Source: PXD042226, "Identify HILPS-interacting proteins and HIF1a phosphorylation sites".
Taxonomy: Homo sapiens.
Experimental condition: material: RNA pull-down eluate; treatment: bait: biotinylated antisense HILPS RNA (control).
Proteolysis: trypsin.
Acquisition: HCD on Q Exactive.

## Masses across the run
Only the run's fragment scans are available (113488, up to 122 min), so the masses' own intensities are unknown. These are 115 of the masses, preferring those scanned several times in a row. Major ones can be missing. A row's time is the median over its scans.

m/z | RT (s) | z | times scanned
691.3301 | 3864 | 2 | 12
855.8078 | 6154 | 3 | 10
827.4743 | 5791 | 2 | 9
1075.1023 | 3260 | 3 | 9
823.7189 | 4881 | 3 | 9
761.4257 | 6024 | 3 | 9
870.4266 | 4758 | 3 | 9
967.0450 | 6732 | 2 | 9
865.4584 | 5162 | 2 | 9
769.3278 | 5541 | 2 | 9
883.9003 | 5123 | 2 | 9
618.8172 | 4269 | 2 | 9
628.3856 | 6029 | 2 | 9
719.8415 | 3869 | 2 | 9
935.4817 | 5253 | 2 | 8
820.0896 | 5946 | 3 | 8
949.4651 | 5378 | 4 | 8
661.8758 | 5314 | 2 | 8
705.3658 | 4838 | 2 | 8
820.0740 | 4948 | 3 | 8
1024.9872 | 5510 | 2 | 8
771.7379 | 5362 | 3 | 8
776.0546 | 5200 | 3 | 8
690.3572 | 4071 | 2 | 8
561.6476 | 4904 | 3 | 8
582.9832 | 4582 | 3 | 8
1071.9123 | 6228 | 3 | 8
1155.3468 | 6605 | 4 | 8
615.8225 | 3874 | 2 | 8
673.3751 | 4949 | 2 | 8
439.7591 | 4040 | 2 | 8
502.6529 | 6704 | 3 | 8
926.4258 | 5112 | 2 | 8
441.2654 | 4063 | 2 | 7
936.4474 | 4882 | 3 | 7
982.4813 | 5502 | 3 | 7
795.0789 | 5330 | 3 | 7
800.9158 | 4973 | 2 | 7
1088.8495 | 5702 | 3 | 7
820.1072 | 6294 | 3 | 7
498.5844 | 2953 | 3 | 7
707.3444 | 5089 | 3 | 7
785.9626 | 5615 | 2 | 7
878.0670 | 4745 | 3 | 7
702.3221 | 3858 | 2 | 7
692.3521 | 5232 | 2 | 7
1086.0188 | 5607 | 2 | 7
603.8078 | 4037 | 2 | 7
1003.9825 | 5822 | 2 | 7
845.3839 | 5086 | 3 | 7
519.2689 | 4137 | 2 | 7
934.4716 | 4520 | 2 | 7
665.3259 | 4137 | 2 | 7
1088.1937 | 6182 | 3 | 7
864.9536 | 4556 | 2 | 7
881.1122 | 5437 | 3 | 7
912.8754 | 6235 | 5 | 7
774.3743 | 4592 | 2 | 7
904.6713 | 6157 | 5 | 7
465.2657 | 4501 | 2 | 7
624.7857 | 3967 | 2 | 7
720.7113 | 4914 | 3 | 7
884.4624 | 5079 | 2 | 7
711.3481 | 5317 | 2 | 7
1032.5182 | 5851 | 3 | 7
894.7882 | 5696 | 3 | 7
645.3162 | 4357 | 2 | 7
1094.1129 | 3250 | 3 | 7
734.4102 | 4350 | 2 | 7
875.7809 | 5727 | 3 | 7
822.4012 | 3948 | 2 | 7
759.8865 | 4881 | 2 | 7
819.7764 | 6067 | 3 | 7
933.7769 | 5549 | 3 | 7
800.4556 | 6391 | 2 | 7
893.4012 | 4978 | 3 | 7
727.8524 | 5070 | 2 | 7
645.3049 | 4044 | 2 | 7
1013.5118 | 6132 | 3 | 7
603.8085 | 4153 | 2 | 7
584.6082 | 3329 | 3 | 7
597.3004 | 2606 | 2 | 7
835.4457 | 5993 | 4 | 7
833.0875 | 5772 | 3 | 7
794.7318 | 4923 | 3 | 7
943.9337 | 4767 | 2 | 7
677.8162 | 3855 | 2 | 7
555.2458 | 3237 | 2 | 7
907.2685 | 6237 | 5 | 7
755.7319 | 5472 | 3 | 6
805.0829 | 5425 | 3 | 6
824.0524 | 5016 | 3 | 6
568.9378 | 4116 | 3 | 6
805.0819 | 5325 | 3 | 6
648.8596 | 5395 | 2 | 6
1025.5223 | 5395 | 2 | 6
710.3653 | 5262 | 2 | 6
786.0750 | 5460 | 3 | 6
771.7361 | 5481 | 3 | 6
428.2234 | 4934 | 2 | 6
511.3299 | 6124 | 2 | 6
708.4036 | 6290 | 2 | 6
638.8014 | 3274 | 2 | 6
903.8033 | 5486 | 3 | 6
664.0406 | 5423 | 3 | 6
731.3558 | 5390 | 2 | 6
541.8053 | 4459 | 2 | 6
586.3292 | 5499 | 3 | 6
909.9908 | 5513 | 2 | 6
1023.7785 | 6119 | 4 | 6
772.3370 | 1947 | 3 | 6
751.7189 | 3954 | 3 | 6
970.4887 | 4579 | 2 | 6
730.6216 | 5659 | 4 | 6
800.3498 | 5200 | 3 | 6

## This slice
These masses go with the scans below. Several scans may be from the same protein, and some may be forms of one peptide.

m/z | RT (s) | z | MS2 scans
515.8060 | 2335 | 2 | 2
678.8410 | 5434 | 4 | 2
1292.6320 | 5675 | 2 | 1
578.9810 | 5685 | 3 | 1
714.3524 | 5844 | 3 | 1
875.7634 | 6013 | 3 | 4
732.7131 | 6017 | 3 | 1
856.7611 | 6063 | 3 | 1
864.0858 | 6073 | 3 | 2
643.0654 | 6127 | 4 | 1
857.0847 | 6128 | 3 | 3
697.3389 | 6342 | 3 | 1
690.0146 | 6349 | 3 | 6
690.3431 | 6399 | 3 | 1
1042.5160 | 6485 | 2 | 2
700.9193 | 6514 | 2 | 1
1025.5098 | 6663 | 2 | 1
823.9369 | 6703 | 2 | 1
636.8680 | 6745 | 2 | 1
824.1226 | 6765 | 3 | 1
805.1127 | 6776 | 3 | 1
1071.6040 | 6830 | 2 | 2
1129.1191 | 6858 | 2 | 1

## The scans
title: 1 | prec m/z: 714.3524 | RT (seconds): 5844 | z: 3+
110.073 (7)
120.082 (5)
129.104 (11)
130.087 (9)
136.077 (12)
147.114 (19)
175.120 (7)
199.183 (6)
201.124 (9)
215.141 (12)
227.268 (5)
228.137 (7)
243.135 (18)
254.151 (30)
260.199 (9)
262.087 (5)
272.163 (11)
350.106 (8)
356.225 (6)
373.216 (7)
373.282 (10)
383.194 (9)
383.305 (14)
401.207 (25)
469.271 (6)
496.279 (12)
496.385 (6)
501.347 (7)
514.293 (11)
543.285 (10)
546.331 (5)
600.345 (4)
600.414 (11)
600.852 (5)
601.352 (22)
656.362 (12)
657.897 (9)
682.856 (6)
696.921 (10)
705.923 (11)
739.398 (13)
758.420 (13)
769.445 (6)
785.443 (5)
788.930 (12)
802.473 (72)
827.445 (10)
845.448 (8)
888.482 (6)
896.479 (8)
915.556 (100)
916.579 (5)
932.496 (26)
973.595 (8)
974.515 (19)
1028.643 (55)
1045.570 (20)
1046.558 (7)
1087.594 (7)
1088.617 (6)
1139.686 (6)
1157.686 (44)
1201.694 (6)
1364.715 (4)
Possible peptides:
1. SDM(ox)NTVLNYIFSH(cam)AQVTK, 75%
2. anything else, 25%
Source protein: Acetyl-CoA carboxylase 1 (ACACA, Q13085), if the peptide is right
Fragment assignments:
147.114 y1
546.331 y5
827.445 y7
974.515 y8
1087.594 y9
1364.715 y11
682.856 y11^2+
739.398 y12^2+
788.930 y13^2+
896.479 y15^2+
350.106 b3
129.104 y1-H2O
130.087 y1-NH3
110.073 H immonium
120.082 F immonium
136.077 Y immonium

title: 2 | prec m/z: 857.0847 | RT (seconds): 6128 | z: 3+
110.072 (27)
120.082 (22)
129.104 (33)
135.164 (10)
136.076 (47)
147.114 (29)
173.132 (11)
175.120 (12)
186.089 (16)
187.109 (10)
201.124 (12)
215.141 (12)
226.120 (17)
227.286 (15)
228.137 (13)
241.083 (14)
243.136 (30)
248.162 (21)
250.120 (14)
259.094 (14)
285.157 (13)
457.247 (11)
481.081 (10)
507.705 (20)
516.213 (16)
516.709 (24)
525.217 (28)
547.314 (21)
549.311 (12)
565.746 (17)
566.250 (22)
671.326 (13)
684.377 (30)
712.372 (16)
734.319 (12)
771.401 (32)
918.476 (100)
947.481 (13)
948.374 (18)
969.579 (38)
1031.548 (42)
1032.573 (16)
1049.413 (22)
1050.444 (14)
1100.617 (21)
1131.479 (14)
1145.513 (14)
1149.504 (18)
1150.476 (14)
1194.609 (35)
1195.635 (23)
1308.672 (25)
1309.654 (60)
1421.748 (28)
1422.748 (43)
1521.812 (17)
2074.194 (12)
Possible peptides:
1. EENKSDMNTVLNYIFSHAQ(deam)VTK, 95%
Source protein: Acetyl-CoA carboxylase 1 (ACACA, Q13085)
Fragment assignments:
147.114 y1
248.162 y2
547.314 y5
684.377 y6
771.401 y7
918.476 y8
1031.548 y9
1194.609 y10
1308.672 y11
1421.748 y12
259.094 b2
948.374 b8
1049.413 b9
525.217 b9^2+
129.104 y1-H2O
241.083 b2-H2O
516.213 b9-H2O^2+
516.709 b9-NH3^2+
1131.479 b10-NH3
565.746 b10-H2O^2+
201.124 internal-TV
228.137 internal-LN
110.072 H immonium
120.082 F immonium
136.076 Y immonium
566.250 b10-H2O^2+ isotope
1422.748 y12 isotope

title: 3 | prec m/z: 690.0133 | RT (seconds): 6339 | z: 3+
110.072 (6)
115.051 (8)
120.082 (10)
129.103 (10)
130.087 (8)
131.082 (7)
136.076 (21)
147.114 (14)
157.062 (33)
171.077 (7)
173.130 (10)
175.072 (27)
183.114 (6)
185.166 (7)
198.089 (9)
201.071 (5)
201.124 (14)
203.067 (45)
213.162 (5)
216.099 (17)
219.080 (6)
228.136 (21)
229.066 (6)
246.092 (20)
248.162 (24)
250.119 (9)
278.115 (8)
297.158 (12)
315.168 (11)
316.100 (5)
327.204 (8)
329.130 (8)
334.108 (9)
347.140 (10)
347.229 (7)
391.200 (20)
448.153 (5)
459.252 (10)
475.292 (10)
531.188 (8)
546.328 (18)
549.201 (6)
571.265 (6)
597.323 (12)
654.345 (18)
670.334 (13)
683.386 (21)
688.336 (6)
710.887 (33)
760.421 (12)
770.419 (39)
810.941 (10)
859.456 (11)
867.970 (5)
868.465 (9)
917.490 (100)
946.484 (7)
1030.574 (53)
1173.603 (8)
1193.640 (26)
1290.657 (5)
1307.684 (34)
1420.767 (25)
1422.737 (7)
Possible peptides:
1. SDMNTVLNYIFSHAQVTK, 99%
Source protein: Acetyl-CoA carboxylase 1 (ACACA, Q13085)
Fragment assignments:
147.114 y1
248.162 y2
347.229 y3
475.292 y4
546.328 y5
683.386 y6
770.419 y7
917.490 y8
459.252 y8^2+
1030.574 y9
1193.640 y10
597.323 y10^2+
1307.684 y11
654.345 y11^2+
1420.767 y12
710.887 y12^2+
760.421 y13^2+
810.941 y14^2+
867.970 y15^2+
203.067 b2
334.108 b3
448.153 b4
549.201 b5
129.103 y1-H2O
130.087 y1-NH3
1290.657 y11-NH3
859.456 y15-NH3^2+
316.100 b3-H2O
531.188 b5-H2O
175.072 a2
173.130 internal-TV-CO
183.114 internal-TV-H2O
185.166 internal-VL-CO
198.089 internal-NT-H2O
201.124 internal-TV
213.162 internal-VL
216.099 internal-NT
228.136 internal-LN
246.092 internal-MN
250.119 internal-NY-CO
278.115 internal-NY
297.158 internal-NTV-H2O
315.168 internal-NTV
327.204 internal-VLN
329.130 internal-MNT-H2O
347.140 internal-MNT
391.200 internal-LNY
110.072 H immonium
120.082 F immonium
136.076 Y immonium
868.465 y15^2+ isotope

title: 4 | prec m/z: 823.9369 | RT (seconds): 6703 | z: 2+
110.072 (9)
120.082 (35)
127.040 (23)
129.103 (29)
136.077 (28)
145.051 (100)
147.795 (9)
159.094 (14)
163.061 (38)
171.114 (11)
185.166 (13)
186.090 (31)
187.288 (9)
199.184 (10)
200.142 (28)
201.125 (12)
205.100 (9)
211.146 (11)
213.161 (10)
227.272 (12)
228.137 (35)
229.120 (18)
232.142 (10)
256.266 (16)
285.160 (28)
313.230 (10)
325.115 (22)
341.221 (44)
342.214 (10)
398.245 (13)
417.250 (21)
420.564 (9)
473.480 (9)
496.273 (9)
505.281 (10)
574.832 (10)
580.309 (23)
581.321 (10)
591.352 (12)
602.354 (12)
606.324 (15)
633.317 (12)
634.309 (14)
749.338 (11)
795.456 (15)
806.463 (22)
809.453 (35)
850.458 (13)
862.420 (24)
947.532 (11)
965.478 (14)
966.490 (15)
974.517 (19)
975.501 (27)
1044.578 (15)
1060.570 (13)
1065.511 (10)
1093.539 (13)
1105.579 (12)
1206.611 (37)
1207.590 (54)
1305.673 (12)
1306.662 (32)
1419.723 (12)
Possible peptides:
1. NLLVTMLIDQ(deam)LC(cam)GR, 95%
Source protein: Acetyl-CoA carboxylase 1 (ACACA, Q13085)
Fragment assignments:
232.142 y2
634.309 y5
749.338 y6
862.420 y7
975.501 y8
1207.590 y10
1306.662 y11
228.137 b2
341.221 b3
200.142 a2
313.230 a3

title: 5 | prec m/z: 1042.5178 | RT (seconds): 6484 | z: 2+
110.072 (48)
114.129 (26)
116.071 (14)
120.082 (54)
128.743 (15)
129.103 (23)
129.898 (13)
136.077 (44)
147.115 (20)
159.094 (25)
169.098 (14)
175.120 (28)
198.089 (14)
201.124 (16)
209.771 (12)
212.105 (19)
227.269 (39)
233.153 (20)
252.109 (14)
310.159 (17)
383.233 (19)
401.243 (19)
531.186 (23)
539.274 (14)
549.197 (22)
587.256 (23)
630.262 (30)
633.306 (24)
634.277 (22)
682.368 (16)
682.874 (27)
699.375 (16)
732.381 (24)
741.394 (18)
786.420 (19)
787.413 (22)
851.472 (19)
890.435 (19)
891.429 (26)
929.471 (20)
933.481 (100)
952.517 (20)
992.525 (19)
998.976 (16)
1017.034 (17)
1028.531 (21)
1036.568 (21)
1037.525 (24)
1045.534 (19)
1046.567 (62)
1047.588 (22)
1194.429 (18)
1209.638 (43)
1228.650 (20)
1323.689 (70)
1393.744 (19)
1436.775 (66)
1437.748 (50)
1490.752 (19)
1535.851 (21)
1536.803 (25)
Against scan 3, this peptide measures about 16.00 Da heavier. Recurring here: that scan's b5 and y1. Moved by the same mass: that scan's y6 to 699.375, y7 to 786.420, y8 to 933.481, y9 to 1046.567, y10 to 1209.638.
Possible peptides:
1. SDMNTVLNYIFSH(ox)AQVTK, 65%
2. anything else, 35%
Source protein: Acetyl-CoA carboxylase 1 (ACACA, Q13085), if the peptide is right
Fragment assignments:
147.115 y1
699.375 y6
786.420 y7
933.481 y8
1046.567 y9
1209.638 y10
1323.689 y11
1436.775 y12
1535.851 y13
998.976 y17^2+
549.197 b5
129.103 y1-H2O
682.368 y6-NH3
531.186 b5-H2O
630.262 b6-H2O
201.124 internal-TV
110.072 H immonium
120.082 F immonium
136.077 Y immonium

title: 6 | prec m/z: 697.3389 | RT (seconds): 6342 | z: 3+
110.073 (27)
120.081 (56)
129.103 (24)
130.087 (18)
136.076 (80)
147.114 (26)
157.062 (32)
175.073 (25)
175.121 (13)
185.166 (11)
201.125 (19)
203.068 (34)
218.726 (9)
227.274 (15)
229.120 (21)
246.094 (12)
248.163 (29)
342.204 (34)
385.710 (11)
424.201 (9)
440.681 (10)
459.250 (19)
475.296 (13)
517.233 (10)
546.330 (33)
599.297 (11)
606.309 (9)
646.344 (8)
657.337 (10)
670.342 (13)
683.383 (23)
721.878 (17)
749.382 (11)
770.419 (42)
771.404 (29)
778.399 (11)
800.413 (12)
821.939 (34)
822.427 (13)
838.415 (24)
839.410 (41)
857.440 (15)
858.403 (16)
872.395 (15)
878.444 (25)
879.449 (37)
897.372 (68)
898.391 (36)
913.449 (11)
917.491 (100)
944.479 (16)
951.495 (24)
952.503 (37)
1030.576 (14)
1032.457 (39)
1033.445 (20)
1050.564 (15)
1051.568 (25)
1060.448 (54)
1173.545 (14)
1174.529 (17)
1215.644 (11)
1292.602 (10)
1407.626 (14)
Possible peptides: unassigned

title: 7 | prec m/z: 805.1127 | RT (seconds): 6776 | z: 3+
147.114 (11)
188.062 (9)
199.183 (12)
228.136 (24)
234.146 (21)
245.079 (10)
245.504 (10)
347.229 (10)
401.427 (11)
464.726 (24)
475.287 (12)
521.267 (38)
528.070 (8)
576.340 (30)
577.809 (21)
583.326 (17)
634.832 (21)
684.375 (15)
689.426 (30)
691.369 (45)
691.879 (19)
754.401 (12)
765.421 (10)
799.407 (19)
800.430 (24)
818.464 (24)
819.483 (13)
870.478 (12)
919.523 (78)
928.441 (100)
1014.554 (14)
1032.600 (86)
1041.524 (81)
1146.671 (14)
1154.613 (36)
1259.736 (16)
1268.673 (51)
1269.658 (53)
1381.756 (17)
Possible peptides:
1. RDPTLTDELLNILTELTQLSK, 99%
Source protein: Acetyl-CoA carboxylase 1 (ACACA, Q13085)
Fragment assignments:
147.114 y1
234.146 y2
347.229 y3
475.287 y4
576.340 y5
689.426 y6
818.464 y7
919.523 y8
1032.600 y9
1259.736 y11
583.326 b5
684.375 b6
799.407 b7
928.441 b8
464.726 b8^2+
1041.524 b9
521.267 b9^2+
1154.613 b10
577.809 b10^2+
1268.673 b11
634.832 b11^2+
1381.756 b12
691.369 b12^2+
1014.554 y18-NH3^2+
228.136 internal-LN
245.079 internal-DE

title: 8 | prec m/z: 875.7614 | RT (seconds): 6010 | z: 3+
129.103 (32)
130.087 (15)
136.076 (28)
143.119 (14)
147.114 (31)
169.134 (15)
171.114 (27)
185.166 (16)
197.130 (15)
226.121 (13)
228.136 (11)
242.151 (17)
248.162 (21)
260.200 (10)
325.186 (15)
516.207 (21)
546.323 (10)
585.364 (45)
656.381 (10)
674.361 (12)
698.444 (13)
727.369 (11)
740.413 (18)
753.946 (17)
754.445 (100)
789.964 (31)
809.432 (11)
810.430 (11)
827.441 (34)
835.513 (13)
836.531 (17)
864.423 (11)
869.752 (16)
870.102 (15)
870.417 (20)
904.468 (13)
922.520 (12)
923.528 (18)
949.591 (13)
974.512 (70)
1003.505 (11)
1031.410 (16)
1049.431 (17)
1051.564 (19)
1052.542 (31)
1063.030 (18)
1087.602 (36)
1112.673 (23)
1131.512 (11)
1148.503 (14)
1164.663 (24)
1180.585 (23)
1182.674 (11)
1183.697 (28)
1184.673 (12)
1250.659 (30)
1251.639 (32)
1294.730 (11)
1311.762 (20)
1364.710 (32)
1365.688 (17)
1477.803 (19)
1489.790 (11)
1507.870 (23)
Relative to scan 2, the neutral mass is about 56.03 Da heavier. The peaks in common include scan 2's b9, y1 and y2. Moved by the same mass: that scan's y6 to 740.413, y7 to 827.441, y8 to 974.512, y9 to 1087.602, y10 to 1250.659.
Possible peptides:
1. EENKSDMNTVLNYIFSH(cam)AQVTK, 90%
Source protein: Acetyl-CoA carboxylase 1 (ACACA, Q13085)
Fragment assignments:
147.114 y1
248.162 y2
546.323 y5
740.413 y6
827.441 y7
974.512 y8
1087.602 y9
1250.659 y10
1364.710 y11
1477.803 y12
1063.030 y18^2+
1049.431 b9
1148.503 b10
129.103 y1-H2O
130.087 y1-NH3
809.432 y7-H2O
810.430 y7-NH3
1031.410 b9-H2O
516.207 b9-H2O^2+
1131.512 b19-NH3^2+
869.752 parent-H2O^3+
870.102 parent-NH3^3+
136.076 Y immonium

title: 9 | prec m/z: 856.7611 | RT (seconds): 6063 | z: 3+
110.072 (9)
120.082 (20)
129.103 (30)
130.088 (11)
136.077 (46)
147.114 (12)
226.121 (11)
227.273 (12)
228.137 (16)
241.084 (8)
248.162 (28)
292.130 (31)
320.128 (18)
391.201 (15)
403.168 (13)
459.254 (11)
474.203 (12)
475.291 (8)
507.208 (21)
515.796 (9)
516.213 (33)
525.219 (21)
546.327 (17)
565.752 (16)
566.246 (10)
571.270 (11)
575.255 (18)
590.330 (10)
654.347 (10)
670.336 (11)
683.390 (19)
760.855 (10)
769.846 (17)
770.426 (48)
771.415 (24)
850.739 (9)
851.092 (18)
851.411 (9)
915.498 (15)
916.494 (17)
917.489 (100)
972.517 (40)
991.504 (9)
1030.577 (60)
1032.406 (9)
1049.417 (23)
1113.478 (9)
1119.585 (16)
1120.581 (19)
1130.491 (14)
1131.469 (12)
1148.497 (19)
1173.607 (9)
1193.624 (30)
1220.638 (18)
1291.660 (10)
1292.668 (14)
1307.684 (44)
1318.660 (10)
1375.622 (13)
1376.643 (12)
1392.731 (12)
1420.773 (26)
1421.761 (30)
Relative to scan 8, this peptide measures about 57.00 Da lighter. Shared peaks include scan 8's b9, b10, y1, y2 and y5. Shifted by that mass: scan 8's y7 to 770.426, y11 to 1307.684, y12 to 1420.773.
Possible peptides:
1. EENKSDMNTVLNYIFSHAQVTK, 90%
Source protein: Acetyl-CoA carboxylase 1 (ACACA, Q13085)
Fragment assignments:
147.114 y1
248.162 y2
475.291 y4
546.327 y5
683.390 y6
770.426 y7
917.489 y8
459.254 y8^2+
1030.577 y9
515.796 y9^2+
1193.624 y10
1307.684 y11
654.347 y11^2+
1420.773 y12
1049.417 b9
525.219 b9^2+
1148.497 b10
1375.622 b12
769.846 b13^2+
129.103 y1-H2O
130.088 y1-NH3
241.084 b2-H2O
1032.406 b9-NH3
516.213 b9-H2O^2+
1130.491 b10-H2O
1131.469 b10-NH3
565.752 b10-H2O^2+
566.246 b10-NH3^2+
760.855 b13-H2O^2+
850.739 parent-H2O^3+
851.092 parent-NH3^3+
228.137 internal-LN
391.201 internal-LNY
110.072 H immonium
120.082 F immonium
136.077 Y immonium

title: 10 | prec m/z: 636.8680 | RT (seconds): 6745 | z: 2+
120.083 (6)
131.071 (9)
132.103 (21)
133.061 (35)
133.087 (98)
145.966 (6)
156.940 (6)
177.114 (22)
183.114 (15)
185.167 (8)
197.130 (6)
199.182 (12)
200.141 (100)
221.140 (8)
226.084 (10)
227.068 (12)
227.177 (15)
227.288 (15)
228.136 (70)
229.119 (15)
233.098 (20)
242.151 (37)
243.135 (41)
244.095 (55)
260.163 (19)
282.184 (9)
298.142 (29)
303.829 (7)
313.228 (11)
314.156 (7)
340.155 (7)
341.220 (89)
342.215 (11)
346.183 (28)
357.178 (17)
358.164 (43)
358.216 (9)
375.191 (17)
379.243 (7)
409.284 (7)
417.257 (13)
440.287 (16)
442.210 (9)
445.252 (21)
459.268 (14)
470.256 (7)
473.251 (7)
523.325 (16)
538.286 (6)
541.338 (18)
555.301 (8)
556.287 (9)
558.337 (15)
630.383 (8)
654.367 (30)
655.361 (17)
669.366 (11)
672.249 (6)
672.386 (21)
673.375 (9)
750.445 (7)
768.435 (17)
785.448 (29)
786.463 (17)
Compared with scan 4, this peptide measures about 374.14 Da lighter. Shared peaks include scan 4's b2 and b3. Moved by the same mass: scan 4's y6 to 375.191 (y3 here).
Possible peptides:
1. NLLVTMLIDQL, 99%
Source protein: Acetyl-CoA carboxylase 1 (ACACA, Q13085)
Fragment assignments:
132.103 y1
260.163 y2
375.191 y3
228.136 b2
341.220 b3
440.287 b4
541.338 b5
672.386 b6
242.151 y2-H2O
243.135 y2-NH3
357.178 y3-H2O
358.164 y3-NH3
470.256 y4-H2O
523.325 b5-H2O
654.367 b6-H2O
655.361 b6-NH3
768.435 b7-NH3
200.141 a2
313.228 a3
199.182 internal-LL-CO
227.177 internal-LL
229.119 internal-ID
233.098 internal-TM
244.095 internal-DQ
346.183 internal-TML
445.252 internal-LVTM
459.268 internal-TMLI

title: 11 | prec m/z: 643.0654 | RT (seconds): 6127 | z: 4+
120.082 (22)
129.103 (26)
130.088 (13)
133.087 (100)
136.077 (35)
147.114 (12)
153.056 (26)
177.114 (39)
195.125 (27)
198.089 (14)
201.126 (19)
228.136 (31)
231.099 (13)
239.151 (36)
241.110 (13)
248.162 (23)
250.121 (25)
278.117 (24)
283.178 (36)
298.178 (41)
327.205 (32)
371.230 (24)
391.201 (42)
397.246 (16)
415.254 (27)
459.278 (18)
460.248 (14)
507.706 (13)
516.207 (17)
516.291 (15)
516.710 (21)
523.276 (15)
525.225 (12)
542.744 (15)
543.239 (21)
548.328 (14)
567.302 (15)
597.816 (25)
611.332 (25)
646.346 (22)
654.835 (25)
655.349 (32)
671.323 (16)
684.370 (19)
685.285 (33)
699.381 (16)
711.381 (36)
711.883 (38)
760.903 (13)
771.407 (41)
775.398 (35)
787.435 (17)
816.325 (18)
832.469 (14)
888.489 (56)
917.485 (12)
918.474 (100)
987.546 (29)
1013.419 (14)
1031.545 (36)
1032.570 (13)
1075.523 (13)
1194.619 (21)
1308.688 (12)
Same neutral mass as scan 2, at another charge and at about the same time. Shared peaks include that scan's y1, y2, y6, y7, y8, y9 and y10.
Possible peptides:
1. EENKSDMNTVLNYIFSHAQ(deam)VTK, 85%
2. anything else, 15%
Source protein: Acetyl-CoA carboxylase 1 (ACACA, Q13085)
Fragment assignments:
147.114 y1
248.162 y2
684.370 y6
771.407 y7
918.474 y8
1031.545 y9
1194.619 y10
597.816 y10^2+
654.835 y11^2+
711.381 y12^2+
760.903 y13^2+
129.103 y1-H2O
130.088 y1-NH3
685.285 b6-H2O
816.325 b7-H2O
516.207 b9-H2O^2+
516.710 b9-NH3^2+
231.099 a2
327.205 internal-VLN
391.201 internal-LNY
120.082 F immonium
136.077 Y immonium
711.883 y12^2+ isotope

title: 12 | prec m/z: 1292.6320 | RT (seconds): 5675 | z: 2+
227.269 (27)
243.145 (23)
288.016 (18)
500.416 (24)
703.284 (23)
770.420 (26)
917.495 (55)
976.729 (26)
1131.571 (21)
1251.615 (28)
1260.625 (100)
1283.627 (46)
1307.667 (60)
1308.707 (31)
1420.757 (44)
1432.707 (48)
Compared with scan 9, the neutral mass is about 15.99 Da heavier. Shared peaks include scan 9's y7, y8, y11 and y12.
Possible peptides:
1. EENKSDM(ox)NTVLNYIFSHAQVTK, 60%
2. anything else, 40%
Source protein: Acetyl-CoA carboxylase 1 (ACACA, Q13085), if the peptide is right
Fragment assignments:
770.420 y7
917.495 y8
1307.667 y11
1420.757 y12
703.284 b6
1260.625 parent-CH4SO^2+
1283.627 parent-H2O^2+
243.145 internal-NK

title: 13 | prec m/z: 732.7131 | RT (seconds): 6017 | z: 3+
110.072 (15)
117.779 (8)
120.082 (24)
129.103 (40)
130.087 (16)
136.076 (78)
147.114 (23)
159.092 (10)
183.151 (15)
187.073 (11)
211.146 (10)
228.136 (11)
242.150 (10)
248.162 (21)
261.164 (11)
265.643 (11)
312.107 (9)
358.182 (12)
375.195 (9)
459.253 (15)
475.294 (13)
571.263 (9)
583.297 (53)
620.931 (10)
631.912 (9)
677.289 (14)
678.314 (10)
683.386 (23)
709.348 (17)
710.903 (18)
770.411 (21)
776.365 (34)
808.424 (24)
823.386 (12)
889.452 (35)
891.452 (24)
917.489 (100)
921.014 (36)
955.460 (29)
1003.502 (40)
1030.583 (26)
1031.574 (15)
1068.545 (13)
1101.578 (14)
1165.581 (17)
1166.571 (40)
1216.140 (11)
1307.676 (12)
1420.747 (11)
Against scan 3, the neutral mass is about 128.10 Da heavier. The peaks in common include scan 3's y4, y6, y7, y8, y8^2+, y9, y11 and y12. Shifted by that mass: that scan's b5 to 677.289 (b6 here).
Possible peptides:
1. KSDMNTVLNYIFSHAQVTK, 99%
Source protein: Acetyl-CoA carboxylase 1 (ACACA, Q13085)
Fragment assignments:
147.114 y1
248.162 y2
475.294 y4
683.386 y6
770.411 y7
917.489 y8
459.253 y8^2+
1030.583 y9
1307.676 y11
1420.747 y12
677.289 b6
776.365 b7
889.452 b8
1003.502 b9
1166.571 b10
129.103 y1-H2O
130.087 y1-NH3
228.136 internal-LN
261.164 internal-IF
110.072 H immonium
120.082 F immonium
136.076 Y immonium

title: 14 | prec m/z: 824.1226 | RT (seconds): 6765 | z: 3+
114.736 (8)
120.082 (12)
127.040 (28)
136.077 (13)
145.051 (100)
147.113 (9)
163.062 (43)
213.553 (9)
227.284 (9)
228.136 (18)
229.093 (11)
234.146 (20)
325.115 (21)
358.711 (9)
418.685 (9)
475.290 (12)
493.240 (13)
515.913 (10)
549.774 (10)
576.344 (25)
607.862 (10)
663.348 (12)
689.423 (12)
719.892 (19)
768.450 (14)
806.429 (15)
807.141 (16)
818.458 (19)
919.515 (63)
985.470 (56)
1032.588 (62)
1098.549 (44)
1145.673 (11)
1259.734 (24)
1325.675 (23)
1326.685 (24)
Compared with scan 7, the neutral mass is about 57.03 Da heavier. The peaks in common include scan 7's y2, y4, y5, y6, y7, y8, y9 and y11. Shifted by that mass, divided by the ion's charge: that scan's b8 to 985.470 (b9 here), b8^2+ to 493.240 (b9^2+ here), b9 to 1098.549 (b10 here), b9^2+ to 549.774 (b10^2+ here), b11 to 1325.675 (b12 here).
Possible peptides:
1. GRDPTLTDELLNILTELTQLSK, 99%
Source protein: Acetyl-CoA carboxylase 1 (ACACA, Q13085)
Fragment assignments:
147.113 y1
234.146 y2
475.290 y4
576.344 y5
689.423 y6
818.458 y7
919.515 y8
1032.588 y9
1145.673 y10
1259.734 y11
985.470 b9
493.240 b9^2+
1098.549 b10
549.774 b10^2+
1325.675 b12
663.348 b12^2+
719.892 b13^2+
228.136 internal-LN
1326.685 b12 isotope

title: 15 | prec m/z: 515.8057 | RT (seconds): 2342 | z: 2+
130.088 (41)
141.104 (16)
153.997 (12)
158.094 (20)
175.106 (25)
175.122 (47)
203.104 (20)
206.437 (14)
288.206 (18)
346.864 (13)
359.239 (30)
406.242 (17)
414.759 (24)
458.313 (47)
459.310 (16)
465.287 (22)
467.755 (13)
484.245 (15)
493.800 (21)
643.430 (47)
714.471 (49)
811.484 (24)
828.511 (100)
Possible peptides:
1. TTNAK(cam)VALR, 90%
Source protein: Acetyl-CoA carboxylase 1 (ACACA, Q13085)
Fragment assignments:
175.122 y1
288.206 y2
359.239 y3
458.313 y4
643.430 y5
714.471 y6
828.511 y7
414.759 y7^2+
465.287 y8^2+
203.104 b2
158.094 y1-NH3
811.484 y7-NH3
406.242 y7-NH3^2+
175.106 a2

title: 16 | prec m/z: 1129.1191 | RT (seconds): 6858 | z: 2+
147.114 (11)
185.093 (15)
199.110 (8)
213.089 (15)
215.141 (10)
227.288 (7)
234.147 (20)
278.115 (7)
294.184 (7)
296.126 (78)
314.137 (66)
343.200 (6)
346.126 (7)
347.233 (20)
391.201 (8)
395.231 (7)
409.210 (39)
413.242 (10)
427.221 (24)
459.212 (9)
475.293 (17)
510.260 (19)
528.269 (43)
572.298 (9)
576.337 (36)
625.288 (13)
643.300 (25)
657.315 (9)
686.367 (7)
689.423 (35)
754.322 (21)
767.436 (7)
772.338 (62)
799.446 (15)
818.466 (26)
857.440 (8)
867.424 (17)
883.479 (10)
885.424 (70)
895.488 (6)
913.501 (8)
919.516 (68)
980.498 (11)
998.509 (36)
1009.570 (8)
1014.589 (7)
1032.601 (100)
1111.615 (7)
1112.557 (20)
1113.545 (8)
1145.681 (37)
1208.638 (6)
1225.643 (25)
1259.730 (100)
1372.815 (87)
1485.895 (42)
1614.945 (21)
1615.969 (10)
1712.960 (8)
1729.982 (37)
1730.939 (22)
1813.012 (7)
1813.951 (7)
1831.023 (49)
Relative to scan 7, the neutral mass is about 156.09 Da lighter. The peaks in common include that scan's y3, y4, y5, y6, y7, y8, y9 and y11. Shifted by that mass: that scan's b6 to 528.269 (b5 here), b7 to 643.300 (b6 here), b8 to 772.338 (b7 here), b9 to 885.424 (b8 here), b10 to 998.509 (b9 here).
Possible peptides:
1. DPTLTDELLNILTELTQLSK, 99%
Source protein: Acetyl-CoA carboxylase 1 (ACACA, Q13085)
Fragment assignments:
147.114 y1
234.147 y2
347.233 y3
475.293 y4
576.337 y5
689.423 y6
818.466 y7
919.516 y8
1032.601 y9
1145.681 y10
1259.730 y11
1372.815 y12
1485.895 y13
1614.945 y14
1729.982 y15
1831.023 y16
213.089 b2
314.137 b3
427.221 b4
528.269 b5
643.300 b6
772.338 b7
885.424 b8
998.509 b9
1112.557 b10
1225.643 b11
1014.589 y9-H2O
1712.960 y15-NH3
1813.012 y16-H2O
296.126 b3-H2O
409.210 b4-H2O
510.260 b5-H2O
625.288 b6-H2O
754.322 b7-H2O
867.424 b8-H2O
980.498 b9-H2O
185.093 a2
199.110 internal-PT
215.141 internal-TL
343.200 internal-LTQ
346.126 internal-TDE
413.242 internal-PTLT
459.212 internal-LTDE
657.315 internal-PTLTDE

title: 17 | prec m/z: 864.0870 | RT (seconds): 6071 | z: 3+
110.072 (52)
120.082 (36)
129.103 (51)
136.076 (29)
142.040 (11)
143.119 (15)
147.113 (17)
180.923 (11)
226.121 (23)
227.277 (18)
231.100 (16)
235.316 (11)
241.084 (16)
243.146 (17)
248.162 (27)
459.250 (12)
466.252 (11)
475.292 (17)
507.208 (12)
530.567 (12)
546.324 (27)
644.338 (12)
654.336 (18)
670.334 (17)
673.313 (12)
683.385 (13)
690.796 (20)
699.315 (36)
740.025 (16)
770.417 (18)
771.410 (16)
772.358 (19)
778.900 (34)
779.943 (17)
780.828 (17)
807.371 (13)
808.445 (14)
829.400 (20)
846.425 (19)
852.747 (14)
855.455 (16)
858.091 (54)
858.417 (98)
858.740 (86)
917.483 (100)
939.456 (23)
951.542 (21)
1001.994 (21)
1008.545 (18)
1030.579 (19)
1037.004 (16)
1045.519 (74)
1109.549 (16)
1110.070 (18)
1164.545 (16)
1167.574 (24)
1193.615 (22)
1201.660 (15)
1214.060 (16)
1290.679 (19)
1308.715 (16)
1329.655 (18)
Relative to scan 9, this peptide measures about 21.98 Da heavier. Shared peaks include that scan's y5, y6, y7, y8, y8^2+, y9, y10 and y11^2+. Moved by the same mass, divided by the ion's charge: that scan's b13^2+ to 780.828.
Possible peptides:
1. EENKSDMNTVLNYIFSHAQVTK and a sodium ion in place of a proton (+21.982 Da), position not fixed by the fragments, 90%
Source protein: Acetyl-CoA carboxylase 1 (ACACA, Q13085)
Fragment assignments:
147.113 y1
248.162 y2
475.292 y4
546.324 y5
683.385 y6
770.417 y7
917.483 y8
459.250 y8^2+
1030.579 y9
1193.615 y10
654.336 y11^2+
1001.994 y17^2+
1045.519 y18^2+
1109.549 y19^2+
699.315 b12^2+
780.828 b13^2+
129.103 y1-H2O
1037.004 y18-NH3^2+
241.084 b2-H2O
690.796 b12-NH3^2+
1214.060 b21-NH3^2+
231.100 a2
858.091 parent-H2O^3+
858.417 parent-NH3^3+
243.146 internal-NK
110.072 H immonium
120.082 F immonium
136.076 Y immonium

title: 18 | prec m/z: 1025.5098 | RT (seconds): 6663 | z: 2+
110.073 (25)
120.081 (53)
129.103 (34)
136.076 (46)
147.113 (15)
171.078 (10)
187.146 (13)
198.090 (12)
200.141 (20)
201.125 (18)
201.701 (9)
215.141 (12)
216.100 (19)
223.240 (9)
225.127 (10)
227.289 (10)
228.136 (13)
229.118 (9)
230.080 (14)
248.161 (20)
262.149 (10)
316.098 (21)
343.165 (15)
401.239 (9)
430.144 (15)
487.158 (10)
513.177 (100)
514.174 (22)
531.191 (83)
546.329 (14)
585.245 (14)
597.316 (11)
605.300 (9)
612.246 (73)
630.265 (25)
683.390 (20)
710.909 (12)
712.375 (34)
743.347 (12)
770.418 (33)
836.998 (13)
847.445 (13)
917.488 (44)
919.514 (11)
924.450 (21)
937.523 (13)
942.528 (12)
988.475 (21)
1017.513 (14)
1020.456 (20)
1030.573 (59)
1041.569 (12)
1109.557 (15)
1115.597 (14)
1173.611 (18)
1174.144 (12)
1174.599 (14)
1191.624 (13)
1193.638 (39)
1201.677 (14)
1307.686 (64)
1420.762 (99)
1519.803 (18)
Against scan 3, this peptide measures about 18.01 Da lighter. Shared peaks include scan 3's y6, y7, y8, y9, y10, y10^2+, y11 and y12. Shifted by that mass: scan 3's b3 to 316.098, b4 to 430.144, b5 to 531.191.
Possible peptides:
1. SD(-h2o)MNTVLNYIFSHAQVTK, 70%
2. S(-h2o)DMNTVLNYIFSHAQVTK, 20%
3. anything else, 10%
Source protein: Acetyl-CoA carboxylase 1 (ACACA, Q13085)
Fragment assignments (top candidate):
147.113 y1
248.161 y2
546.329 y5
683.390 y6
770.418 y7
917.488 y8
1030.573 y9
1193.638 y10
597.316 y10^2+
1307.686 y11
1420.762 y12
316.098 b3
430.144 b4
531.191 b5
630.265 b6
743.347 b7
1020.456 b9
129.103 y1-H2O
513.177 b5-H2O
612.246 b6-H2O
198.090 internal-NT-H2O
200.141 internal-LN-CO
201.125 internal-TV
216.100 internal-NT
228.136 internal-LN
110.073 H immonium
120.081 F immonium
136.076 Y immonium

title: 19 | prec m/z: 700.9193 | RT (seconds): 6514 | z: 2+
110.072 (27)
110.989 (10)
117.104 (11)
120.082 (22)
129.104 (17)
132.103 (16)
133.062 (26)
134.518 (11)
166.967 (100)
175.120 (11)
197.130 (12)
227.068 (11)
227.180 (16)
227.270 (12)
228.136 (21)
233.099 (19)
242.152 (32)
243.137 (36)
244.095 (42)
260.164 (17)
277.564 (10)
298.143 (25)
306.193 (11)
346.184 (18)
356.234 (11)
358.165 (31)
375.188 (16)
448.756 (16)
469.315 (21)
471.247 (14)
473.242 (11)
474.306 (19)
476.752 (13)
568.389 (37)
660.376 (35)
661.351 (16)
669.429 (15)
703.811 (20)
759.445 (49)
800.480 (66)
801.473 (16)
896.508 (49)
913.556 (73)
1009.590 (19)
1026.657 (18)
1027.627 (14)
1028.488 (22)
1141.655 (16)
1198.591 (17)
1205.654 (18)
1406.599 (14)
Against scan 10, the neutral mass is about 128.10 Da heavier. The peaks in common include scan 10's y1, y2 and y3. Shifted by that mass: that scan's b2 to 356.234 (b3 here), b3 to 469.315 (b4 here), b4 to 568.389 (b5 here), b5 to 669.429 (b6 here), b6 to 800.480 (b7 here).
Possible peptides:
1. KNLLVTMLIDQL, 99%
Source protein: Acetyl-CoA carboxylase 1 (ACACA, Q13085)
Fragment assignments:
132.103 y1
260.164 y2
375.188 y3
356.234 b3
469.315 b4
568.389 b5
669.429 b6
800.480 b7
913.556 b8
1026.657 b9
1141.655 b10
242.152 y2-H2O
243.137 y2-NH3
358.165 y3-NH3
471.247 y4-NH3
346.184 internal-TML

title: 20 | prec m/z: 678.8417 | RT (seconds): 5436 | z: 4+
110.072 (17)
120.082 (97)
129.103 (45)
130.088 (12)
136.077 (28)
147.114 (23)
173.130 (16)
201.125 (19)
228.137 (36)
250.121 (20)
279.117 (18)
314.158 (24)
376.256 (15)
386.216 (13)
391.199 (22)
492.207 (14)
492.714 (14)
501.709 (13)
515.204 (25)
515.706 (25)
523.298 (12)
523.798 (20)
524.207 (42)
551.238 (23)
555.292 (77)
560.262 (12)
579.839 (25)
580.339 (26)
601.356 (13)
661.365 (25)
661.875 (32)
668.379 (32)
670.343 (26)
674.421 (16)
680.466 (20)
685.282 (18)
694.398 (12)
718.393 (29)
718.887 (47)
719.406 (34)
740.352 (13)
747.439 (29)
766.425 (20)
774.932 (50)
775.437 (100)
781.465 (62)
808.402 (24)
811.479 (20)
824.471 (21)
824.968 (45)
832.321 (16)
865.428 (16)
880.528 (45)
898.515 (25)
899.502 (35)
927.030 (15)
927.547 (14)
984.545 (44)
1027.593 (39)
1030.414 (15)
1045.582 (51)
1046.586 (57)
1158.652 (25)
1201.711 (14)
Possible peptides:
1. EENKSDM(ox)NTVLNYIFSHAQVTKK, 99%
Source protein: Acetyl-CoA carboxylase 1 (ACACA, Q13085)
Fragment assignments:
147.114 y1
376.256 y3
674.421 y6
811.479 y7
898.515 y8
1045.582 y9
523.298 y9^2+
1158.652 y10
579.839 y10^2+
661.365 y11^2+
718.393 y12^2+
774.932 y13^2+
824.471 y14^2+
129.103 y1-H2O
130.088 y1-NH3
766.425 y13-NH3^2+
685.282 b6-H2O
832.321 b7-H2O
524.207 b9-H2O^2+
391.199 internal-LNY
110.072 H immonium
120.082 F immonium
136.077 Y immonium
580.339 y10^2+ isotope
1046.586 y9 isotope

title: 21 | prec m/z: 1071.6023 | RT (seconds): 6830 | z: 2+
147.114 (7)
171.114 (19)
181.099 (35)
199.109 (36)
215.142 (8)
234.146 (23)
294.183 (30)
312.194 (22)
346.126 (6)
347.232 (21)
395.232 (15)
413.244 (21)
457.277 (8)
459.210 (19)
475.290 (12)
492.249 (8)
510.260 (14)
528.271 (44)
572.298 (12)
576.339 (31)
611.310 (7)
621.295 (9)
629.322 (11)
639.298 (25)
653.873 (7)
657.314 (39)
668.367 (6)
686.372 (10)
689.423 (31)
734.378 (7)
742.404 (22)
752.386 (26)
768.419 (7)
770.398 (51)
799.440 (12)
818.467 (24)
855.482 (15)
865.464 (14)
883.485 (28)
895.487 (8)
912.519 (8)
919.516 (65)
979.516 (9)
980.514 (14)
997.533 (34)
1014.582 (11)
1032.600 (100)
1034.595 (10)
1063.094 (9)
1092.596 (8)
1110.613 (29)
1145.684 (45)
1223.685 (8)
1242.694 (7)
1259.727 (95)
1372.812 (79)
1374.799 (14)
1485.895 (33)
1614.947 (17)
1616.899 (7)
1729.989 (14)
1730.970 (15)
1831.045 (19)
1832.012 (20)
Relative to scan 16, this peptide measures about 115.03 Da lighter. Shared peaks include scan 16's y7, y8, y9, y10, y11, y12, y13 and y14. Shifted by that mass: that scan's b3 to 199.109 (b2 here), b4 to 312.194 (b3 here), b5 to 413.244 (b4 here), b6 to 528.271 (b5 here), b7 to 657.314 (b6 here).
Possible peptides:
1. PTLTDELLNILTELTQLSK, 99%
Source protein: Acetyl-CoA carboxylase 1 (ACACA, Q13085)
Fragment assignments:
147.114 y1
234.146 y2
347.232 y3
475.290 y4
576.339 y5
689.423 y6
818.467 y7
919.516 y8
1032.600 y9
1145.684 y10
1259.727 y11
1372.812 y12
1485.895 y13
1614.947 y14
199.109 b2
312.194 b3
413.244 b4
528.271 b5
657.314 b6
770.398 b7
883.485 b8
997.533 b9
1110.613 b10
1223.685 b11
457.277 y4-H2O
1014.582 y9-H2O
1242.694 y11-NH3
181.099 b2-H2O
294.183 b3-H2O
395.232 b4-H2O
510.260 b5-H2O
639.298 b6-H2O
752.386 b7-H2O
865.464 b8-H2O
979.516 b9-H2O
1092.596 b10-H2O
171.114 a2
629.322 a6
742.404 a7
1063.094 parent-NH3^2+
215.142 internal-TL
346.126 internal-TDE
459.210 internal-LTDE

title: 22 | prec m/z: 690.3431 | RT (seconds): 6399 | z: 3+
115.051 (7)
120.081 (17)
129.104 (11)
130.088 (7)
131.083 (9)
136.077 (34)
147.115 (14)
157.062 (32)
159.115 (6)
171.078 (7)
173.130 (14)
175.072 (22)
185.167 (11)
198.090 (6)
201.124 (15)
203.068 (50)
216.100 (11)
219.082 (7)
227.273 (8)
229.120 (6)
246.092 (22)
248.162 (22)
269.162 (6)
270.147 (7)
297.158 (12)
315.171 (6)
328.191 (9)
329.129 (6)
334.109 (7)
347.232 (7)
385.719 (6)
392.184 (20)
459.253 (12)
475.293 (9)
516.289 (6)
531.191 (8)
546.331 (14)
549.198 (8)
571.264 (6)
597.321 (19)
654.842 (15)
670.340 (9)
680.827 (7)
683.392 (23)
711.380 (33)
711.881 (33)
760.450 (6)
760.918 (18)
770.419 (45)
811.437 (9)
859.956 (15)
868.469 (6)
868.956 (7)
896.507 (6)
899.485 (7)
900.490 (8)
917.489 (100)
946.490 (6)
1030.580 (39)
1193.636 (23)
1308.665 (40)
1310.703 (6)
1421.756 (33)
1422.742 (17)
Against scan 3, the neutral mass is about 0.99 Da heavier. Recurring here: that scan's y5, y6, y7, y8, y8^2+, y9, y10 and y10^2+. Moved by the same mass, divided by the ion's charge: scan 3's y11 to 1308.665, y11^2+ to 654.842, y12 to 1421.756, y12^2+ to 711.380, y13^2+ to 760.918.
Possible peptides:
1. SDMNTVLN(deam)YIFSHAQVTK, 99%
Source protein: Acetyl-CoA carboxylase 1 (ACACA, Q13085)
Fragment assignments:
147.115 y1
248.162 y2
347.232 y3
475.293 y4
546.331 y5
683.392 y6
770.419 y7
385.719 y7^2+
917.489 y8
459.253 y8^2+
1030.580 y9
1193.636 y10
597.321 y10^2+
1308.665 y11
654.842 y11^2+
1421.756 y12
711.380 y12^2+
760.918 y13^2+
811.437 y14^2+
868.469 y15^2+
203.068 b2
334.109 b3
549.198 b5
129.104 y1-H2O
130.088 y1-NH3
899.485 y8-H2O
859.956 y15-NH3^2+
531.191 b5-H2O
175.072 a2
173.130 internal-TV-CO
198.090 internal-NT-H2O
201.124 internal-TV
216.100 internal-NT
229.120 internal-LN(deam)
246.092 internal-MN
297.158 internal-NTV-H2O
315.171 internal-NTV
328.191 internal-VLN(deam)
392.184 internal-LN(deam)Y
120.081 F immonium
136.077 Y immonium
711.881 y12^2+ isotope

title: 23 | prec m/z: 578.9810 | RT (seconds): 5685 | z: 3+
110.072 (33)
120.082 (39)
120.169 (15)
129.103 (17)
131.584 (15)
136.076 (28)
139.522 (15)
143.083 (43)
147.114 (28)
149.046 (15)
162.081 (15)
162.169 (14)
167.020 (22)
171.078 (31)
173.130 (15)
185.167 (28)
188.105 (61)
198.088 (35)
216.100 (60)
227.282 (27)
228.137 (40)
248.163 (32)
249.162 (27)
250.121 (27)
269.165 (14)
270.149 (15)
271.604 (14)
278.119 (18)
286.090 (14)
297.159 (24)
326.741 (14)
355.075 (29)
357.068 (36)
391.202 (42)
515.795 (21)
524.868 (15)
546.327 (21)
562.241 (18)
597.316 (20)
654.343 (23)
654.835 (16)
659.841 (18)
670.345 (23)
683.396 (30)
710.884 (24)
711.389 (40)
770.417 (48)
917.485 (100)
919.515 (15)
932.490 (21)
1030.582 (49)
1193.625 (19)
Against scan 3, this peptide measures about 333.10 Da lighter. Shared peaks include that scan's y6, y7, y8, y9, y10, y10^2+, y11^2+ and y12^2+. Shifted by that mass: scan 3's b5 to 216.100 (b2 here).
Possible peptides:
1. NTVLNYIFSHAQVTK, 99%
Source protein: Acetyl-CoA carboxylase 1 (ACACA, Q13085)
Fragment assignments:
147.114 y1
248.163 y2
546.327 y5
683.396 y6
770.417 y7
917.485 y8
1030.582 y9
515.795 y9^2+
1193.625 y10
597.316 y10^2+
654.343 y11^2+
710.884 y12^2+
216.100 b2
129.103 y1-H2O
198.088 b2-H2O
297.159 b3-H2O
188.105 a2
228.137 internal-LN
391.202 internal-LNY
110.072 H immonium
120.082 F immonium
136.076 Y immonium
711.389 y12^2+ isotope

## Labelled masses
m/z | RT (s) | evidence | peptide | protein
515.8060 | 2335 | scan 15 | TTNAK(cam)VALR | ACACA
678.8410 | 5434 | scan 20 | EENKSDM(ox)NTVLNYIFSHAQVTKK | ACACA
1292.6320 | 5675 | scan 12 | EENKSDM(ox)NTVLNYIFSHAQVTK (uncertain) | ACACA, if the peptide is right
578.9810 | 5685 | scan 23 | NTVLNYIFSHAQVTK | ACACA
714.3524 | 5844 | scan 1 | SDM(ox)NTVLNYIFSH(cam)AQVTK (uncertain) | ACACA, if the peptide is right
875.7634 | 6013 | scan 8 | EENKSDMNTVLNYIFSH(cam)AQVTK | ACACA
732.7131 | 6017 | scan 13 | KSDMNTVLNYIFSHAQVTK | ACACA
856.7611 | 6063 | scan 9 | EENKSDMNTVLNYIFSHAQVTK | ACACA
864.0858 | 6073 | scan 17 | EENKSDMNTVLNYIFSHAQVTK with a sodium ion in place of a proton (+21.982 Da) (unlocalised) | ACACA
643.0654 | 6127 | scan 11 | EENKSDMNTVLNYIFSHAQ(deam)VTK | ACACA
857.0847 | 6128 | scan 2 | EENKSDMNTVLNYIFSHAQ(deam)VTK | ACACA
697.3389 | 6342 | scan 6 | unknown | -
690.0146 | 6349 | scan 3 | SDMNTVLNYIFSHAQVTK | ACACA
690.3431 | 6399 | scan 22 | SDMNTVLN(deam)YIFSHAQVTK | ACACA
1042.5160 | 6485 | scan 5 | SDMNTVLNYIFSH(ox)AQVTK (uncertain) | ACACA, if the peptide is right
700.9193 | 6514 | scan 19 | KNLLVTMLIDQL | ACACA
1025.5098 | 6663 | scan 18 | SD(-h2o)MNTVLNYIFSHAQVTK (site uncertain) | ACACA
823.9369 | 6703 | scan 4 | NLLVTMLIDQ(deam)LC(cam)GR | ACACA
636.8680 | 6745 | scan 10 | NLLVTMLIDQL | ACACA
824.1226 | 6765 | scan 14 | GRDPTLTDELLNILTELTQLSK | ACACA
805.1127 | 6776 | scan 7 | RDPTLTDELLNILTELTQLSK | ACACA
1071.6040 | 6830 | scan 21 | PTLTDELLNILTELTQLSK | ACACA
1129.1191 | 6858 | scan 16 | DPTLTDELLNILTELTQLSK | ACACA

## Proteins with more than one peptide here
- Scans 2, 3, 4, 7, 8, 9, 10, 11, 13, 14, 15, 16, 17, 18, 19, 20, 21, 22 and 23: 13 peptides of Acetyl-CoA carboxylase 1 (ACACA, Q13085). These scans cover residues 1015-1080 of its 2346 residues. Scans 1, 5 and 12 may belong here too.